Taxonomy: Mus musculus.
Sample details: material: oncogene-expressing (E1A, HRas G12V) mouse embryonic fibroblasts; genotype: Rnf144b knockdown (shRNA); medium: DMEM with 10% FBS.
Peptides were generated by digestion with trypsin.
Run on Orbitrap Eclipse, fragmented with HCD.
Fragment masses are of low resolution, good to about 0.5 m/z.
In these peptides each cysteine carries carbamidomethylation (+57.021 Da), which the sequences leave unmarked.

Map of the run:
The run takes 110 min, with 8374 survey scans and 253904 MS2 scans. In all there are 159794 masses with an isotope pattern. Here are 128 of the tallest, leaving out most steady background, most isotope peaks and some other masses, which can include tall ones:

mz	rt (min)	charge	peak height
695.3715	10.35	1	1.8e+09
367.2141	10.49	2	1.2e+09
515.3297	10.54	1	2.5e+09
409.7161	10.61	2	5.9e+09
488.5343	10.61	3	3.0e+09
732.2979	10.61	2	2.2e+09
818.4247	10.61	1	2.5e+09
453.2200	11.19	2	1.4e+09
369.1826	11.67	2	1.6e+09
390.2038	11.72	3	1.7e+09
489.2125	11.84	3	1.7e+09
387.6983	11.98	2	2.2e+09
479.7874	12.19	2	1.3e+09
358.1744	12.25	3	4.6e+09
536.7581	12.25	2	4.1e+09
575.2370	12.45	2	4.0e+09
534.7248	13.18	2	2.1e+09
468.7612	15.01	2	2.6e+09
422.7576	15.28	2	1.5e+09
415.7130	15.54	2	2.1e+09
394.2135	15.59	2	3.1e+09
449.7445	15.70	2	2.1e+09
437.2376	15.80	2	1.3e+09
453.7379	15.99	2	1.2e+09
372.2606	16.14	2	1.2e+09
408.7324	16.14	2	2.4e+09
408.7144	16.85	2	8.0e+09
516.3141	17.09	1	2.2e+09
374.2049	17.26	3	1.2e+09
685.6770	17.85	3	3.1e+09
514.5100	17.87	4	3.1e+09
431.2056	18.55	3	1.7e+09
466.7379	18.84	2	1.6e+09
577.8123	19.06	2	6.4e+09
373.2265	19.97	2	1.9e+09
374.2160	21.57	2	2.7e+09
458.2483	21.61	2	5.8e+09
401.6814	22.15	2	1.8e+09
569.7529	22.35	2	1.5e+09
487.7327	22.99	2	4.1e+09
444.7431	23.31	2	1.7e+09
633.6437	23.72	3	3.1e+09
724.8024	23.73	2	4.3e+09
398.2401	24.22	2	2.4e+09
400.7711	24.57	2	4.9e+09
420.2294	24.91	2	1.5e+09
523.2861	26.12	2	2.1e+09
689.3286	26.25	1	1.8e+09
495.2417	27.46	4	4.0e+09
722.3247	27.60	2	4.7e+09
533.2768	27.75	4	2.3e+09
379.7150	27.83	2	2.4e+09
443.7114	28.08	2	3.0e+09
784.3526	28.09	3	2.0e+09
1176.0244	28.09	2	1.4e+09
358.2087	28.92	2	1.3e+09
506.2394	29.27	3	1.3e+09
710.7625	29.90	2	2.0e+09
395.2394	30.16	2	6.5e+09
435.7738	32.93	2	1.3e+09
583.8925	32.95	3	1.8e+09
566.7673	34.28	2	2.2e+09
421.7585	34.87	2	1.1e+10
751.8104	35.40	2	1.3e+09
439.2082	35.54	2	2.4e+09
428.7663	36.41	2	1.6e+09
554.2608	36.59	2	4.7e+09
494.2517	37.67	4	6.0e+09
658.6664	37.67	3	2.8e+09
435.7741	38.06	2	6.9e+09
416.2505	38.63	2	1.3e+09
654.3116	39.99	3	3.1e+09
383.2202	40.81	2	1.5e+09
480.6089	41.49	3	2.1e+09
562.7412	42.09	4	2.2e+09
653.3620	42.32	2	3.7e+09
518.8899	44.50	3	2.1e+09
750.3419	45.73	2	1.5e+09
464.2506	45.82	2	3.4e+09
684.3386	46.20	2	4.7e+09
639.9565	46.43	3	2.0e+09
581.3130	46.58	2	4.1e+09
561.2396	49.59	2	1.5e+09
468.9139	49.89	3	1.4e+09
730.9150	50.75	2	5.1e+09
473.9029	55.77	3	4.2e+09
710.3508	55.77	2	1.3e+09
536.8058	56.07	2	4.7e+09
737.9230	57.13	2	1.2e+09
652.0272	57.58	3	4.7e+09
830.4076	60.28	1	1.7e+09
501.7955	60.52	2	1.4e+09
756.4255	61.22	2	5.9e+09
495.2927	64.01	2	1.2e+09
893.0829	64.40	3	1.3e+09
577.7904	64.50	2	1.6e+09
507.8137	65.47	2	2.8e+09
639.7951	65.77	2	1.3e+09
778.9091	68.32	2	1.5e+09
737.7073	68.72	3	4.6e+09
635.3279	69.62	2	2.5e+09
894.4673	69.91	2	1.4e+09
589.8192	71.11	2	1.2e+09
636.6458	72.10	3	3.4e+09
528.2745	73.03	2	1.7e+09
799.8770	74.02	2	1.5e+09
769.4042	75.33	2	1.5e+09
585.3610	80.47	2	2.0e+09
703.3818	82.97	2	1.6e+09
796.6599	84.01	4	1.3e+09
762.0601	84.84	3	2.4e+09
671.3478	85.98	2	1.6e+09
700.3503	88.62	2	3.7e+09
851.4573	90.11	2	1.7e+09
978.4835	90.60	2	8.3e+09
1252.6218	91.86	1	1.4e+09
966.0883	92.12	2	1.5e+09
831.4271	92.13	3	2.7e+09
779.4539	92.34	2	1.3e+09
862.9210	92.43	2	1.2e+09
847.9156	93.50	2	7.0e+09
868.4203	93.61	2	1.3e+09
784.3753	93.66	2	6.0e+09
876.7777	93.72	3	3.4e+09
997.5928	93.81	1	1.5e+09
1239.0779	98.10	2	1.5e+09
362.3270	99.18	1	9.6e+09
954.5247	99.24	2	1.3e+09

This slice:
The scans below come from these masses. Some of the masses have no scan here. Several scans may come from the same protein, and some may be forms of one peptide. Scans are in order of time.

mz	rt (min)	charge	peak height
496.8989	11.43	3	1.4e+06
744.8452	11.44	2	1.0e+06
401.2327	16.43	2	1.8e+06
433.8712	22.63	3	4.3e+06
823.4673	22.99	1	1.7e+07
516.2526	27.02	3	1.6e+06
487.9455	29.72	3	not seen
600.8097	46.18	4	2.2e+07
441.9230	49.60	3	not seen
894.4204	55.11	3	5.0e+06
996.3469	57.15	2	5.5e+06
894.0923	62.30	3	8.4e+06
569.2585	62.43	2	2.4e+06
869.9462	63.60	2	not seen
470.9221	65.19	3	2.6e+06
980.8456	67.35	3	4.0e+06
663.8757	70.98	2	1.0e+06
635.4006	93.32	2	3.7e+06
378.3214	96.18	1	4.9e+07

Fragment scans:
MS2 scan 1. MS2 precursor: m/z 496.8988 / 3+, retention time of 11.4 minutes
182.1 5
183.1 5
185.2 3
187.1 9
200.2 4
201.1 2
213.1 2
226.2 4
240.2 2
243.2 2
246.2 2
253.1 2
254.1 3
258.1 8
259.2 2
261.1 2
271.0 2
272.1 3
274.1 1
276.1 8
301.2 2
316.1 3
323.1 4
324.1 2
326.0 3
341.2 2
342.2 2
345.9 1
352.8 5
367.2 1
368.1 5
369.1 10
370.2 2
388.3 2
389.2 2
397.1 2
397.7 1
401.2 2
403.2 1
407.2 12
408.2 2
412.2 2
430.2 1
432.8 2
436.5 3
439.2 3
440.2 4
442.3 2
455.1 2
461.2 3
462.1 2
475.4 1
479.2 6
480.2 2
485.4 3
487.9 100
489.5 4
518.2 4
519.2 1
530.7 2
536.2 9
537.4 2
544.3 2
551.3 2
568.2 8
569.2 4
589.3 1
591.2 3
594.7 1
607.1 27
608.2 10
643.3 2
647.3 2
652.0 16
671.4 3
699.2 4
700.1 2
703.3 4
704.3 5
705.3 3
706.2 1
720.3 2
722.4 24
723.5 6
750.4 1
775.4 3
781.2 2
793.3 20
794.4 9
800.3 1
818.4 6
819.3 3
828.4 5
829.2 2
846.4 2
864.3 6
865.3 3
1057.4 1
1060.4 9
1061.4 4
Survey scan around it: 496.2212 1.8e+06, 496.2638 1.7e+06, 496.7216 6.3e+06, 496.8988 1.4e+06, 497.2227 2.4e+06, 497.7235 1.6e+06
Likeliest peptide: DAGGKPDQESEEVK
Est. probability: 0.90
Protein: PHD finger protein 3 (Phf3, B2RQG2)
Interpreted peaks:
  652.0 y12++
  187.1 b2
  1060.4 y9
  1061.4 y9 isotope
  591.2 y5
  246.2 y2

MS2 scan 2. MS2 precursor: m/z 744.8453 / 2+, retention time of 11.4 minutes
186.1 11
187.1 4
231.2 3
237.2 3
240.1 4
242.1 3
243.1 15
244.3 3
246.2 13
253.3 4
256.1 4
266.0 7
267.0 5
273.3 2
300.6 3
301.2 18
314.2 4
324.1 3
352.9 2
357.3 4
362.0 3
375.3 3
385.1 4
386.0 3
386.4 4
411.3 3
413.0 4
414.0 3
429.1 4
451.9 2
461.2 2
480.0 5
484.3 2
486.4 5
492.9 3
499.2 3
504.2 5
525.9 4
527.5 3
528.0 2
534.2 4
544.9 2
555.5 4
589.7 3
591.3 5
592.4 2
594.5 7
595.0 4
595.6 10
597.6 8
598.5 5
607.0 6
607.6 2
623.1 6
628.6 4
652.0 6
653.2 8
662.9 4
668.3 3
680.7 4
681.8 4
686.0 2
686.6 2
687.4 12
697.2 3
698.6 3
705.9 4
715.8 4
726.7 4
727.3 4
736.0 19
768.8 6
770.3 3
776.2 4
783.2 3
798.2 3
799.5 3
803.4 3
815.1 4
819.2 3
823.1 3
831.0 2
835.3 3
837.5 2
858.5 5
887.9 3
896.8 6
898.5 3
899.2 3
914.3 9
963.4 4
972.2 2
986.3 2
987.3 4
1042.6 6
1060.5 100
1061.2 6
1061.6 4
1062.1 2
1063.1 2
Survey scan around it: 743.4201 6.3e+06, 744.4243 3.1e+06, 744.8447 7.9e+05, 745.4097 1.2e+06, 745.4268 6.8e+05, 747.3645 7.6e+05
Same neutral mass as scan 1, in a different charge state and at about the same time. The peaks in common include scan 1's y2, y5 and y9.
Likeliest peptide: DAGGKPDQESEEVK
Est. probability: 0.99
Protein: PHD finger protein 3 (Phf3, B2RQG2)
Interpreted peaks:
  1060.5 y9
  736.0 parent-H2O++
  301.2 b4
  246.2 y2
  687.4 y13++
  504.2 y4
  591.3 y5
  963.4 y8
  898.5 b9
  375.3 y3
  592.4 y5 isotope

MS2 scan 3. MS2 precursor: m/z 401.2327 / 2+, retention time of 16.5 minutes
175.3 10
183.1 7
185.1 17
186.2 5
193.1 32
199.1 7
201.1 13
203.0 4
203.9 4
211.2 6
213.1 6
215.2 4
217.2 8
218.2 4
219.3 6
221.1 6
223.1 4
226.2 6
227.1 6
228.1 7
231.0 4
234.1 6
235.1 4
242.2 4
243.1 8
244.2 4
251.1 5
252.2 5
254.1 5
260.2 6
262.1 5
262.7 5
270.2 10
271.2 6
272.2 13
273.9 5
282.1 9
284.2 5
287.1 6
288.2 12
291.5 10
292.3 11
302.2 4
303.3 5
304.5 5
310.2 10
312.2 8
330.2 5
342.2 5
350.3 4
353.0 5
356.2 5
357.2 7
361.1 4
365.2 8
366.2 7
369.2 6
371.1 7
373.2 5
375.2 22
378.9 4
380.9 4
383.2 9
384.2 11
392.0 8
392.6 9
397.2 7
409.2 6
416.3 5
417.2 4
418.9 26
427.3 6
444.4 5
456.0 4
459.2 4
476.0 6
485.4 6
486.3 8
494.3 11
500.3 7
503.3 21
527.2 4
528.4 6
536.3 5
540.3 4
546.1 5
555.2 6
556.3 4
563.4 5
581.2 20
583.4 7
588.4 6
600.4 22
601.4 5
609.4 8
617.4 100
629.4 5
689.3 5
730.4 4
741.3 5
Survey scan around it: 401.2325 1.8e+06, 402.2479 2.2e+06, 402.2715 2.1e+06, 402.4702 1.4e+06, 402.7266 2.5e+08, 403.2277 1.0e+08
Likeliest peptide: ALNQSLR
Est. probability: 0.99
Protein: Integrator complex subunit 1 (Ints1, Q6P4S8)
Interpreted peaks:
  617.4 y5
  600.4 y5-NH3
  375.2 y3
  503.3 y4
  185.1 b2
  288.2 y2
  175.3 y1
  270.2 y2-H2O
  282.1 b3-NH3
  609.4 b6-H2O
  427.3 b4
  601.4 y5-NH3 isotope

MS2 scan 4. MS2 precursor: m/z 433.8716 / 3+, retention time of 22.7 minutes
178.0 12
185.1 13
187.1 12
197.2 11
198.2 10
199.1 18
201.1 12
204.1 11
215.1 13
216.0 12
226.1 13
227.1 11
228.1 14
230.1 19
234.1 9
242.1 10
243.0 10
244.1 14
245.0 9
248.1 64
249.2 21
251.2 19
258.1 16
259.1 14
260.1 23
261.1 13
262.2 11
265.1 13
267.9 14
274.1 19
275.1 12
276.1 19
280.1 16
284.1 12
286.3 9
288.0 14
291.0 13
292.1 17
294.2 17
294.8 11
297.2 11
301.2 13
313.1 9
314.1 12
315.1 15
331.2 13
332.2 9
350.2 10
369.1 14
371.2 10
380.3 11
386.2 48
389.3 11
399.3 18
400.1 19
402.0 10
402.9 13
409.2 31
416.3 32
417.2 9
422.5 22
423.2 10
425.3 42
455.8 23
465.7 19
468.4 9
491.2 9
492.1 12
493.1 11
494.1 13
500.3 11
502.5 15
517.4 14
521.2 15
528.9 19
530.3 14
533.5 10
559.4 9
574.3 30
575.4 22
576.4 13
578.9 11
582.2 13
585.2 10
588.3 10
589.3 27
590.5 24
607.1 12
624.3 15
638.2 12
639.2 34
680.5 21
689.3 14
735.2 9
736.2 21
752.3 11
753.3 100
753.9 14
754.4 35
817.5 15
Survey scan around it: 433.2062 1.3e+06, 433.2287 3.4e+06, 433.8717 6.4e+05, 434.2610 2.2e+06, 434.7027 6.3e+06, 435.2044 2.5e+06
Likeliest peptide: NEGAECHLELK
Est. probability: 0.90
Protein: PHD finger protein 3 (Phf3, B2RQG2)
Interpreted peaks:
  639.2 y5
  260.1 y2
  528.9 y9++
  244.1 b2
  301.2 b3
  331.2 b6++
  389.3 y3
  500.3 y8++

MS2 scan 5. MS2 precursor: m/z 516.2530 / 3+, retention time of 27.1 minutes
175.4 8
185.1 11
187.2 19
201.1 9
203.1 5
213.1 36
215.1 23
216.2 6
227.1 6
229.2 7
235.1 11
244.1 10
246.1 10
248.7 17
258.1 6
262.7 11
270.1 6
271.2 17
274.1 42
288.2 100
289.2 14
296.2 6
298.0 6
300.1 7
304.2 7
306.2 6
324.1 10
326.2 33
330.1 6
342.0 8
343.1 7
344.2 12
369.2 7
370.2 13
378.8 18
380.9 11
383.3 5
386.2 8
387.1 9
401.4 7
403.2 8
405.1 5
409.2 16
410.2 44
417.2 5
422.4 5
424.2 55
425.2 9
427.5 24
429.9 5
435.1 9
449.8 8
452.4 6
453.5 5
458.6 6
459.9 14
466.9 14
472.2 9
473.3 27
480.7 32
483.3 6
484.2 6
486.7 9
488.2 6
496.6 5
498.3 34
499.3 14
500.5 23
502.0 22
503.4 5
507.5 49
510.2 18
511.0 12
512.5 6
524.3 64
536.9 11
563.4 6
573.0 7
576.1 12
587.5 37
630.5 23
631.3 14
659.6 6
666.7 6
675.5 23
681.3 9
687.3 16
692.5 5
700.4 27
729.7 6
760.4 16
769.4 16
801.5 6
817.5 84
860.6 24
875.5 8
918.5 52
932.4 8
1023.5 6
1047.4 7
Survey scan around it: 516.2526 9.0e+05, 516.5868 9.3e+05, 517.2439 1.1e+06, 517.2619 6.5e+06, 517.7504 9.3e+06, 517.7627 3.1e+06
Likeliest peptide: RETHYCLSPDIR
Est. probability: 0.99
Protein: E3 ubiquitin-protein ligase RNF213 (Rnf213, E9Q555)
Interpreted peaks:
  288.2 y2
  524.3 b4 or b8++
  424.2 b6++
  587.5 y5
  480.7 b7++
  700.4 y6
  860.6 y7
  630.5 b10++
  500.5 y4
  271.2 y2-NH3
  262.7 b4++
  387.1 b3
  403.2 y3
  175.4 y1
  1047.4 b8
  573.0 b9++
  369.2 b3-H2O
  512.5 y8++
  1023.5 y8

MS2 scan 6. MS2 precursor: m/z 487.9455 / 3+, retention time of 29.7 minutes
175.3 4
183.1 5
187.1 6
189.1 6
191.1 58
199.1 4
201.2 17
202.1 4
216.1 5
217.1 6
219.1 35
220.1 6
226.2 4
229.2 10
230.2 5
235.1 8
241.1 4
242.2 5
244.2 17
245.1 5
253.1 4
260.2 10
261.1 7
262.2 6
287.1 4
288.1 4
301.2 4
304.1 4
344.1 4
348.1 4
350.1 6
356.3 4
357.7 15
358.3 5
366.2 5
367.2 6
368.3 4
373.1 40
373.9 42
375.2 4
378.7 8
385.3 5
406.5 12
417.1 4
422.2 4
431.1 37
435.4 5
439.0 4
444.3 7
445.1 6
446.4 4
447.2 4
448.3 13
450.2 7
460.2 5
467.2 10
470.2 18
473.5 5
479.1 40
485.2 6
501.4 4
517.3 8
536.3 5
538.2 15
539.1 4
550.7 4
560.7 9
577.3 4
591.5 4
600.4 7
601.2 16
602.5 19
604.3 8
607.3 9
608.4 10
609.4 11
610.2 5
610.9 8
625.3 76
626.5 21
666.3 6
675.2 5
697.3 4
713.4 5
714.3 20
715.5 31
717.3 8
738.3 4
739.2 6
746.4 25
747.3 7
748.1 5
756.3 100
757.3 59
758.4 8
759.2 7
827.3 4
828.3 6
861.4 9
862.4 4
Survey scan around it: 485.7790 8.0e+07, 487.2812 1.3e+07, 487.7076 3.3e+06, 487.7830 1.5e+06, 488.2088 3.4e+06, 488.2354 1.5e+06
Likeliest peptide: SSTDPIIFLLLDK
Est. probability: 0.90
Protein: Probable G-protein coupled receptor 82 (Gpr82, Q8BZR0)
Interpreted peaks:
  373.1 b4-H2O
  431.1 b8++ or y7++
  714.3 b7
  470.2 y4-H2O or b5-H2O
  601.2 y5 or b6
  357.7 b7++
  861.4 b8 or y7
  375.2 y3

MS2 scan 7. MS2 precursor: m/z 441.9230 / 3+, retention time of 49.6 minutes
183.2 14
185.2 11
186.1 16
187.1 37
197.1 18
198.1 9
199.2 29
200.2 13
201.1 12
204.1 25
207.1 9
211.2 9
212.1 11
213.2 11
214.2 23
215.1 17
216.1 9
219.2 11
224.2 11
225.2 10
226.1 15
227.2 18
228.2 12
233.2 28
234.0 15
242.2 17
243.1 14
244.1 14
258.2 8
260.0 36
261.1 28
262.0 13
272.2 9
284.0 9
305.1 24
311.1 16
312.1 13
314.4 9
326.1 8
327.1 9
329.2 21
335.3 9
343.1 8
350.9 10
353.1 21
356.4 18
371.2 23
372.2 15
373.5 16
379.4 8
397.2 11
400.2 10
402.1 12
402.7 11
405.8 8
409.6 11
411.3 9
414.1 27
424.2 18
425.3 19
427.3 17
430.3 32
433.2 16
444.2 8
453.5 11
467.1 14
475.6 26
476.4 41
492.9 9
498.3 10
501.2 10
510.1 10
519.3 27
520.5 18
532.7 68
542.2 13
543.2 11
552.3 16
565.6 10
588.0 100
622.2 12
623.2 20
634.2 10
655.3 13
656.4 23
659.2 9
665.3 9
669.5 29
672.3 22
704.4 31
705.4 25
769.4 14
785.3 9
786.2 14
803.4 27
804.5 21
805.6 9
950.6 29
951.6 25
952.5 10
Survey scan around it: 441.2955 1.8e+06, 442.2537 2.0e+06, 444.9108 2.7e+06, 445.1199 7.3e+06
Likeliest peptide: unidentified

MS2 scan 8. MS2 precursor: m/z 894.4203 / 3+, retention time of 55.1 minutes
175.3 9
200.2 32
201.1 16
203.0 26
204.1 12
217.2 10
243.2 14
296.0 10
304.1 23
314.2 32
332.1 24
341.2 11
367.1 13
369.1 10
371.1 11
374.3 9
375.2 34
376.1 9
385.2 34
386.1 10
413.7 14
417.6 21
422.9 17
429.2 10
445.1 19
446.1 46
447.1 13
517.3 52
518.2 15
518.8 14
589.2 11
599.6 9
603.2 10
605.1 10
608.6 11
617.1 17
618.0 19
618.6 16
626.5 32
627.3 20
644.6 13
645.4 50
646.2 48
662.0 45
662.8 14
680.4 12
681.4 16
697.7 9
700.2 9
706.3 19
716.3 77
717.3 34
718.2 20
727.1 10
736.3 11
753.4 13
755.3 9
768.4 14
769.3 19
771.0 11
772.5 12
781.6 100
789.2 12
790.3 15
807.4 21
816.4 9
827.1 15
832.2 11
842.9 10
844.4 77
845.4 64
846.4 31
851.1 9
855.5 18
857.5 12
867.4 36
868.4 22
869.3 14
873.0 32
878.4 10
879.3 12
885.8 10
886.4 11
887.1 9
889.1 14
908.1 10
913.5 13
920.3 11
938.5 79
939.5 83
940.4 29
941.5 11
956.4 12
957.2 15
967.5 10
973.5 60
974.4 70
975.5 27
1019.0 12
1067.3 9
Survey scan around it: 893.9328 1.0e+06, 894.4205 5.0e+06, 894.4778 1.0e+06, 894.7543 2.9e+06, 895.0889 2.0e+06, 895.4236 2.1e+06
Likeliest peptide: MAEIGEHVAPSEAAN(+0.98)SLEQAQAAAER
Est. probability: 0.85
Could also be: MAEIGEHVAPSEAANSLEQ(+0.98)AQAAAER - 0.05
The peaks do not settle the modification site.
Protein: Multifunctional protein CAD (Cad, B2RQC6)
Interpreted peaks (first sequence):
  938.5 b9
  844.4 y8
  716.3 y7
  974.4 b19-H2O++
  973.5 y9
  517.3 y5
  645.4 y6
  446.1 y4
  662.0 b13++
  867.4 b8
  717.3 y7 isotope
  375.2 y3
  626.5 b12++
  203.0 b2
  332.1 b3
  304.1 y2
  868.4 b8 isotope
  627.3 y6-H2O
  518.2 y5 isotope
  768.4 b7
  447.1 y4 isotope
  1019.0 b20++
  680.4 y13++
  429.2 y4-NH3
  908.1 y18++
  376.1 y3 isotope

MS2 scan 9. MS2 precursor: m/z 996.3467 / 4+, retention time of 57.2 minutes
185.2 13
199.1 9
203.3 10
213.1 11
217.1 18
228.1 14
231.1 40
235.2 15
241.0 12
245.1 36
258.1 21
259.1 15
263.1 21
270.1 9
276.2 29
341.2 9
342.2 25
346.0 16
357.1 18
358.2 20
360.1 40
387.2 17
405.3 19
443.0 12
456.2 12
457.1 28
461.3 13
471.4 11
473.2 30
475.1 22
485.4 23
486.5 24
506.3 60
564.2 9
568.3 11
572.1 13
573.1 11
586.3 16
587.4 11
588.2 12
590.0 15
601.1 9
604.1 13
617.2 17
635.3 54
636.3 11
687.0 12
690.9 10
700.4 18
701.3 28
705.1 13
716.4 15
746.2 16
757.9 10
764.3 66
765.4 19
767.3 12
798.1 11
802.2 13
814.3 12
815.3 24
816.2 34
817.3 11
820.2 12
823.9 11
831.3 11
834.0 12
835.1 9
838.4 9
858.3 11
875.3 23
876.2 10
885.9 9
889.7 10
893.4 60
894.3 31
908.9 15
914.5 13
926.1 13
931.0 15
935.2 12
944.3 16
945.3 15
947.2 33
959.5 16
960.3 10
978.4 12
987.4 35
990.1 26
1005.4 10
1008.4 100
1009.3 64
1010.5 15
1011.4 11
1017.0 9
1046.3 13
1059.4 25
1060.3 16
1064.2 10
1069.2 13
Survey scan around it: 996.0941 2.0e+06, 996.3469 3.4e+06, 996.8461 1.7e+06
Likeliest peptide: VKLDEDDEDDDEDDEDDEDDDDDDFDEEETEEK with an M+1 precursor
Est. probability: 0.99
Protein: Nucleophosmin (Npm1, Q61937)
Interpreted peaks:
  1008.4 y8
  764.3 y6
  1009.3 y8 isotope
  893.4 y7
  506.3 y4
  635.3 y5
  947.2 b16++
  894.3 y7 isotope
  473.2 b8++
  276.2 y2
  1059.4 b9
  815.3 b7
  405.3 y3
  765.4 y6 isotope
  700.4 b6
  387.2 y3-H2O
  1060.3 b9 isotope
  944.3 b8
  228.1 b2
  456.2 b4
  767.3 b13++
  636.3 y5 isotope
  568.3 b5-NH3
  341.2 b3

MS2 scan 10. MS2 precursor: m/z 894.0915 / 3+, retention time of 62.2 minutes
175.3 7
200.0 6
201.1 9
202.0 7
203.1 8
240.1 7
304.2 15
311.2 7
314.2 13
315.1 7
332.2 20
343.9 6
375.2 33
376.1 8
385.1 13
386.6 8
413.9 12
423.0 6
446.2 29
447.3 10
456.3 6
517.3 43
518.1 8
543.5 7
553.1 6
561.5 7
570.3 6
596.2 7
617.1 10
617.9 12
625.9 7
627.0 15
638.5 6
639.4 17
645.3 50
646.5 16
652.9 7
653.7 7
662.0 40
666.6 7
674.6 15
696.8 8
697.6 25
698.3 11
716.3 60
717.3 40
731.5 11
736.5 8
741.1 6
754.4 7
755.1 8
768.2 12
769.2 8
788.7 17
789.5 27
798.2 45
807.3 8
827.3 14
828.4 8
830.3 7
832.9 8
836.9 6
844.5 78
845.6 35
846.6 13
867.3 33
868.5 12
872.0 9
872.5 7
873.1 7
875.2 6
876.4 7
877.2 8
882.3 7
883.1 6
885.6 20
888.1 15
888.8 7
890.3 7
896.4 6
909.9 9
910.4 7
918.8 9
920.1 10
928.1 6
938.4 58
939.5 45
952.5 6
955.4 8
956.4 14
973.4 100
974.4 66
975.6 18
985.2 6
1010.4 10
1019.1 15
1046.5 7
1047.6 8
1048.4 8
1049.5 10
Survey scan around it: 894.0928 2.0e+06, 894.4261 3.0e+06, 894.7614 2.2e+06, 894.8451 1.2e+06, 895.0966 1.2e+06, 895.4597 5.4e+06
Compared with scan 8, this peptide measures about 0.99 Da lighter. Shared peaks include scan 8's y2, y3, y4, y5, y6, y7, y8 and y9.
Likeliest peptide: MAEIGEHVAPSEAANSLEQAQAAAER
Est. probability: 0.99
Protein: Multifunctional protein CAD (Cad, B2RQC6)
Interpreted peaks:
  973.4 y9
  844.5 y8
  974.4 y9 isotope
  716.3 y7
  938.4 b9
  645.3 y6
  798.2 b16++
  517.3 y5
  662.0 b13++
  845.6 y8 isotope
  375.2 y3
  867.3 b8
  446.2 y4
  697.6 b14++
  332.2 b3
  888.1 parent-H2O+++
  304.2 y2
  956.4 y9-NH3
  768.2 b7
  868.5 b8 isotope
  447.3 y4 isotope
  872.0 y17++
  909.9 b18-H2O++
  918.8 b18++
  518.1 y5 isotope
  376.1 y3 isotope
  769.2 b7 isotope
  203.1 b2
  955.4 y9-H2O
  754.4 b15++

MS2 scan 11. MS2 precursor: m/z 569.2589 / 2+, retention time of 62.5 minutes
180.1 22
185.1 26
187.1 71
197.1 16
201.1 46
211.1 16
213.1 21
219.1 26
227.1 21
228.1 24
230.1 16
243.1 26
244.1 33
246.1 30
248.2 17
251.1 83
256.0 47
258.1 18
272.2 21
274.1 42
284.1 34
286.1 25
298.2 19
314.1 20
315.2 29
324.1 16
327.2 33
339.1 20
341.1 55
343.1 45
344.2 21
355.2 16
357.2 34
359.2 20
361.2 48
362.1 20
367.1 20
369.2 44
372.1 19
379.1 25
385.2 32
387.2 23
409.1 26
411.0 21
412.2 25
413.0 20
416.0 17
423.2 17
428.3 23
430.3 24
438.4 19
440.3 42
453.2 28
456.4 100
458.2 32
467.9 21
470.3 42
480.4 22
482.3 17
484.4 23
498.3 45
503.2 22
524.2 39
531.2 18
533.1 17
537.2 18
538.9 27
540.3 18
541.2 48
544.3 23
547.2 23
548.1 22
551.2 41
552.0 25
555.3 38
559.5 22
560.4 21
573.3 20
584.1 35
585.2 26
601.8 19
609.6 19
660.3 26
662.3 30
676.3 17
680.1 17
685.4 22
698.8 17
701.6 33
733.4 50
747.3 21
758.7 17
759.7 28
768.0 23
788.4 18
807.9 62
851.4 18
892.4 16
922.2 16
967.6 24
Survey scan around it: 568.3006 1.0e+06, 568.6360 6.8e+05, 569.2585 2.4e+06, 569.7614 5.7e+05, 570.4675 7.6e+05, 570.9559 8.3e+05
Likeliest peptide: GESLADSVQTM
Est. probability: 0.99
Protein: Multifunctional protein CAD (Cad, B2RQC6)
Interpreted peaks:
  251.1 y2
  187.1 b2
  256.0 b3-H2O
  369.2 b4-H2O
  274.1 b3
  458.2 b5
  246.1 a3
  660.3 b7
  379.1 y3
  387.2 b4
  359.2 a4
  573.3 b6
  680.1 y6

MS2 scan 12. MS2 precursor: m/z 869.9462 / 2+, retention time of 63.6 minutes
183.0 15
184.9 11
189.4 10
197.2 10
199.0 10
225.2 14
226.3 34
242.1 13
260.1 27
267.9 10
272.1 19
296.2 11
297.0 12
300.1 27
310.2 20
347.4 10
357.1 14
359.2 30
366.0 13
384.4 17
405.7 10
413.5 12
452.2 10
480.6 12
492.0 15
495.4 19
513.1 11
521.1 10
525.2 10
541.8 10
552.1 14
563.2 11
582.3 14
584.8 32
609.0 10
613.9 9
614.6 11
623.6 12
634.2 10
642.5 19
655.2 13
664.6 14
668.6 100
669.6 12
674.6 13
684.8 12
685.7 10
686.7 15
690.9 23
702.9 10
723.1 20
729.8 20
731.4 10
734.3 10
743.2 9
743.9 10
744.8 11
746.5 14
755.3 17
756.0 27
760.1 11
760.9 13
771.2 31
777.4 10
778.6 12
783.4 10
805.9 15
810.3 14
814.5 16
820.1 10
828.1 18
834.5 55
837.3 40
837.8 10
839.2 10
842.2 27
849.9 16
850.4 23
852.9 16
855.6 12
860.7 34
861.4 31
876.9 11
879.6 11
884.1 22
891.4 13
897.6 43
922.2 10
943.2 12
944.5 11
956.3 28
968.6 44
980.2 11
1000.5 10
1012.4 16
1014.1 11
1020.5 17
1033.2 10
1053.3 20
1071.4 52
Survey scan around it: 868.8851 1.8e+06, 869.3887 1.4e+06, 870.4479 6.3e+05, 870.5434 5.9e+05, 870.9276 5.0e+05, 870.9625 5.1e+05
Likeliest peptide: APQSEEEANDPLVVLK
Est. probability: 0.99
Protein: Ubiquitin carboxyl-terminal hydrolase 40 (Usp40, Q8BWR4)
Interpreted peaks:
  668.6 y6
  834.5 y15++
  1071.4 b10
  968.6 y9
  897.6 y8
  860.7 parent-H2O++
  771.2 b7
  359.2 y3
  956.3 b9
  842.2 b8
  260.1 y2
  297.0 b3
  669.6 y6 isotope
  513.1 b5
  783.4 y7
  743.2 a7

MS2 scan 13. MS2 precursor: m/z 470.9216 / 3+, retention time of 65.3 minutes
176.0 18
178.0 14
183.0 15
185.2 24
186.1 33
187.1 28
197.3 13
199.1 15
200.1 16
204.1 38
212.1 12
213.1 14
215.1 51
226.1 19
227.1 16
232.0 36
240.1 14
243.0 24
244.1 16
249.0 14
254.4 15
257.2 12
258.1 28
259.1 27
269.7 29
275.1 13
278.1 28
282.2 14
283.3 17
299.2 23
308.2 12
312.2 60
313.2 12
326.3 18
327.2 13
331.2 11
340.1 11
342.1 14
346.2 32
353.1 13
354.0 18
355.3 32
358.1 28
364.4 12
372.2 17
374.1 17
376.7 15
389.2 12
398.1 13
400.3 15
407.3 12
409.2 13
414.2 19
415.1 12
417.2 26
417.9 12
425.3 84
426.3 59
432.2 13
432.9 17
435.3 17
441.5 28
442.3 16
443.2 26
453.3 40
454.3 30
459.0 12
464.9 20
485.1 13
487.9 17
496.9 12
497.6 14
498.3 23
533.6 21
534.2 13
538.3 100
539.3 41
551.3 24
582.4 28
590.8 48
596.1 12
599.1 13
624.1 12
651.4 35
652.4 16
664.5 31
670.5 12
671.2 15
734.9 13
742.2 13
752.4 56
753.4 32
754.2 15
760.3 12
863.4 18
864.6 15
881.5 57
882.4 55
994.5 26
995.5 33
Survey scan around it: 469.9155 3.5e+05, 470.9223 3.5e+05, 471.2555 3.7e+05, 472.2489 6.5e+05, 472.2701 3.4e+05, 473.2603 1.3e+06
Likeliest peptide: ACNALETLLIHR
Est. probability: 0.99
Protein: Delta-1-pyrroline-5-carboxylate synthase (Aldh18a1, Q9Z110)
Interpreted peaks:
  538.3 y4
  425.3 y3
  312.2 y2
  881.5 y7
  752.4 y6
  590.8 y10++
  539.3 y4 isotope
  204.1 a2
  232.0 b2
  651.4 y5
  753.4 y6 isotope
  346.2 b3
  417.2 b4
  994.5 y8
  533.6 y9++
  652.4 y5 isotope
  376.7 y6++
  670.5 y11++
  760.3 b7

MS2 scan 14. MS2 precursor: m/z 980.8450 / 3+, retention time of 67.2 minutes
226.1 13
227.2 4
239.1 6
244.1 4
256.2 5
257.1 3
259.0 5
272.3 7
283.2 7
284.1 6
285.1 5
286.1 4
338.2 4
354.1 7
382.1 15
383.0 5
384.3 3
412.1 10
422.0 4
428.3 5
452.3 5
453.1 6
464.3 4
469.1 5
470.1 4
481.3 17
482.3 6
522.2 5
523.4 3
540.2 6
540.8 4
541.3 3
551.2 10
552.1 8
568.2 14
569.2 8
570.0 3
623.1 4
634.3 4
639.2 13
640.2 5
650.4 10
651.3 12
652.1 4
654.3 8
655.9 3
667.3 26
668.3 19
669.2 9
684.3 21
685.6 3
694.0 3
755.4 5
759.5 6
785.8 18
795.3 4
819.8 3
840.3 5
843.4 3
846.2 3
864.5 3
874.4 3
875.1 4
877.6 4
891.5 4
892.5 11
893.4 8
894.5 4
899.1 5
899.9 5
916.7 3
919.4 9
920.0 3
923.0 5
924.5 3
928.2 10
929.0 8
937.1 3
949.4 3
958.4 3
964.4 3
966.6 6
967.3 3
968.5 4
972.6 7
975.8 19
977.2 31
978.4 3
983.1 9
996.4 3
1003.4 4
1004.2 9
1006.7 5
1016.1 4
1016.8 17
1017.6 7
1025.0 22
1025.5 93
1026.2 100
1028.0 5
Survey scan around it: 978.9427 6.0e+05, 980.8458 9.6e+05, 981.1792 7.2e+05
Likeliest peptide: WPQGVVPQPPPSTPATTEITTTPERPR
Est. probability: 0.99
Protein: Multifunctional protein CAD (Cad, B2RQC6)
Interpreted peaks:
  1025.5 y19++
  667.3 b6
  785.8 y14++ or y22-H2O+++
  568.2 b5
  651.3 y18+++ or y11++
  892.5 b8
  650.4 b6-NH3
  412.1 b3
  928.2 y17++
  551.2 b5-NH3
  893.4 b8 isotope
  654.3 y5
  272.3 y2
  428.3 y3
  755.4 y6
  469.1 b4

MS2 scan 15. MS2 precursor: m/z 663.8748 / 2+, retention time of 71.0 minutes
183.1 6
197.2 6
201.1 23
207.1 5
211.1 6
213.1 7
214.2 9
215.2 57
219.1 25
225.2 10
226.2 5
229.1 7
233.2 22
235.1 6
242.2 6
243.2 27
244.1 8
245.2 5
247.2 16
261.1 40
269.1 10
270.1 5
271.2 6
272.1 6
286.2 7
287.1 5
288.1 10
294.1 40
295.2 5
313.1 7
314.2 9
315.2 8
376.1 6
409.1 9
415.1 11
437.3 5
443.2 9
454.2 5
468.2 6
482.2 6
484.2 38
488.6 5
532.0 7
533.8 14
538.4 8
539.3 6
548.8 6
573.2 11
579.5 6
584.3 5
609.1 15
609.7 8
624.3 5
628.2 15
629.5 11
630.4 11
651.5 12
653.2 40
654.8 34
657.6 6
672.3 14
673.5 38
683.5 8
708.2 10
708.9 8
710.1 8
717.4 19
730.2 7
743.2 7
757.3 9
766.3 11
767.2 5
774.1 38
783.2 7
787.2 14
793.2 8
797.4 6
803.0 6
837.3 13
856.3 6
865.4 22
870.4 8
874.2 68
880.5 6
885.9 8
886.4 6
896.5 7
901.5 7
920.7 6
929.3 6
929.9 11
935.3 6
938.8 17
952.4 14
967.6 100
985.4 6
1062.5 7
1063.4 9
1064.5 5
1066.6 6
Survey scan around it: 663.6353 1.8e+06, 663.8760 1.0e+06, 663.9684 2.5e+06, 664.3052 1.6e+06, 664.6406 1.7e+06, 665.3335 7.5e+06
Likeliest peptide: FLVPLEQEPVR
Est. probability: 0.95
Protein: DNA-(apurinic or apyrimidinic site) endonuclease 2 (Apex2, Q68G58)
Interpreted peaks:
  967.6 y8
  261.1 b2
  484.2 y8++
  654.8 parent-H2O++
  243.2 b2-H2O
  233.2 a2
  628.2 y5
  533.8 y9++
  757.3 y6
  870.4 y7
  1066.6 y9
  482.2 y4-H2O

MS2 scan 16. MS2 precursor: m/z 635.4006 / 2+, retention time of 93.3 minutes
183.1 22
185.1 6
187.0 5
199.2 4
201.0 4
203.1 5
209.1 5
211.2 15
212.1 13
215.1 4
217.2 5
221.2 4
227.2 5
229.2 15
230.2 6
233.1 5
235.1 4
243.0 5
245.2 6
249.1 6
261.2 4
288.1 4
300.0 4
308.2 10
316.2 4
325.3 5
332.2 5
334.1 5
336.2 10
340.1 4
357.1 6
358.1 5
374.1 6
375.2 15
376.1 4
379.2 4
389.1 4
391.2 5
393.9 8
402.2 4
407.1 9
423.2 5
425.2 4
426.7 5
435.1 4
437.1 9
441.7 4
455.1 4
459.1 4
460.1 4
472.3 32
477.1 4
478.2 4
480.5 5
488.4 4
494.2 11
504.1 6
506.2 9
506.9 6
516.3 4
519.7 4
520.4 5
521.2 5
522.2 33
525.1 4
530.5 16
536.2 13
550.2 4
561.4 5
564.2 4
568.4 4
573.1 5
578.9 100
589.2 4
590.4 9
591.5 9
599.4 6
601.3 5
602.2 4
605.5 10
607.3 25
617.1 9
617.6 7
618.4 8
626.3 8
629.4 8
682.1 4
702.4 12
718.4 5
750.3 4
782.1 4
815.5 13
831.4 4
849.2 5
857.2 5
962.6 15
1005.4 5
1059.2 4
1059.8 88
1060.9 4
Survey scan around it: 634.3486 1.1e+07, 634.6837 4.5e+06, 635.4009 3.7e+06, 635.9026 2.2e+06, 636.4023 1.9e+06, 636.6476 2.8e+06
Likeliest peptide: LPPFLTISLLR
Est. probability: 0.98
Protein: Ubiquitin carboxyl-terminal hydrolase 40 (Usp40, Q8BWR4)
Interpreted peaks:
  578.9 y10++
  1059.8 y9
  183.1 a2
  530.5 y9++
  211.2 b2
  962.6 y8
  815.5 y7
  702.4 y6
  308.2 b3
  1060.9 y9 isotope
  488.4 y4
  288.1 y2
  568.4 b5

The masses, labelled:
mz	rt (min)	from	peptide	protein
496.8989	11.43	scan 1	DAGGKPDQESEEVK	Phf3
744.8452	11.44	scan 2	DAGGKPDQESEEVK	Phf3
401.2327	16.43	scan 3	ALNQSLR	Ints1
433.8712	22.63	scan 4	NEGAECHLELK	Phf3
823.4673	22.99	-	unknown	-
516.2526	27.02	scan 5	RETHYCLSPDIR	Rnf213
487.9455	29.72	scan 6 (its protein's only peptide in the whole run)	SSTDPIIFLLLDK	Gpr82 (rests on one peptide)
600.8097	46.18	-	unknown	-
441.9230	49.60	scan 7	unknown	-
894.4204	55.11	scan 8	MAEIGEHVAPSEAAN(+0.98)SLEQAQAAAER (site uncertain)	Cad
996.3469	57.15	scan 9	VKLDEDDEDDDEDDEDDEDDDDDDFDEEETEEK with an M+1 precursor	Npm1
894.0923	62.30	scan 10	MAEIGEHVAPSEAANSLEQAQAAAER	Cad
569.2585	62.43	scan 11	GESLADSVQTM	Cad
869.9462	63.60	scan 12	APQSEEEANDPLVVLK	Usp40
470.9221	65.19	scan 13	ACNALETLLIHR	Aldh18a1
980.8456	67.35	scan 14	WPQGVVPQPPPSTPATTEITTTPERPR	Cad
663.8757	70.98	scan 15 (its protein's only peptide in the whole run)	FLVPLEQEPVR	Apex2 (rests on one peptide)
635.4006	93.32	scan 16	LPPFLTISLLR	Usp40
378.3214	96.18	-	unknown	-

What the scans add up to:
- Scans 1, 2 and 4: 2 peptides of PHD finger protein 3 (Phf3, B2RQG2). These scans cover residues 310-323 and 355-365 of its 2025 residues.
- Scans 8, 10, 11 and 14: 3 peptides of Multifunctional protein CAD (Cad, B2RQC6). These scans cover residues 522-547, 1812-1838 and 2004-2014 of its 2225 residues.
- Scans 12 and 16: 2 peptides of Ubiquitin carboxyl-terminal hydrolase 40 (Usp40, Q8BWR4). These scans cover residues 238-248 and 334-349 of its 1235 residues.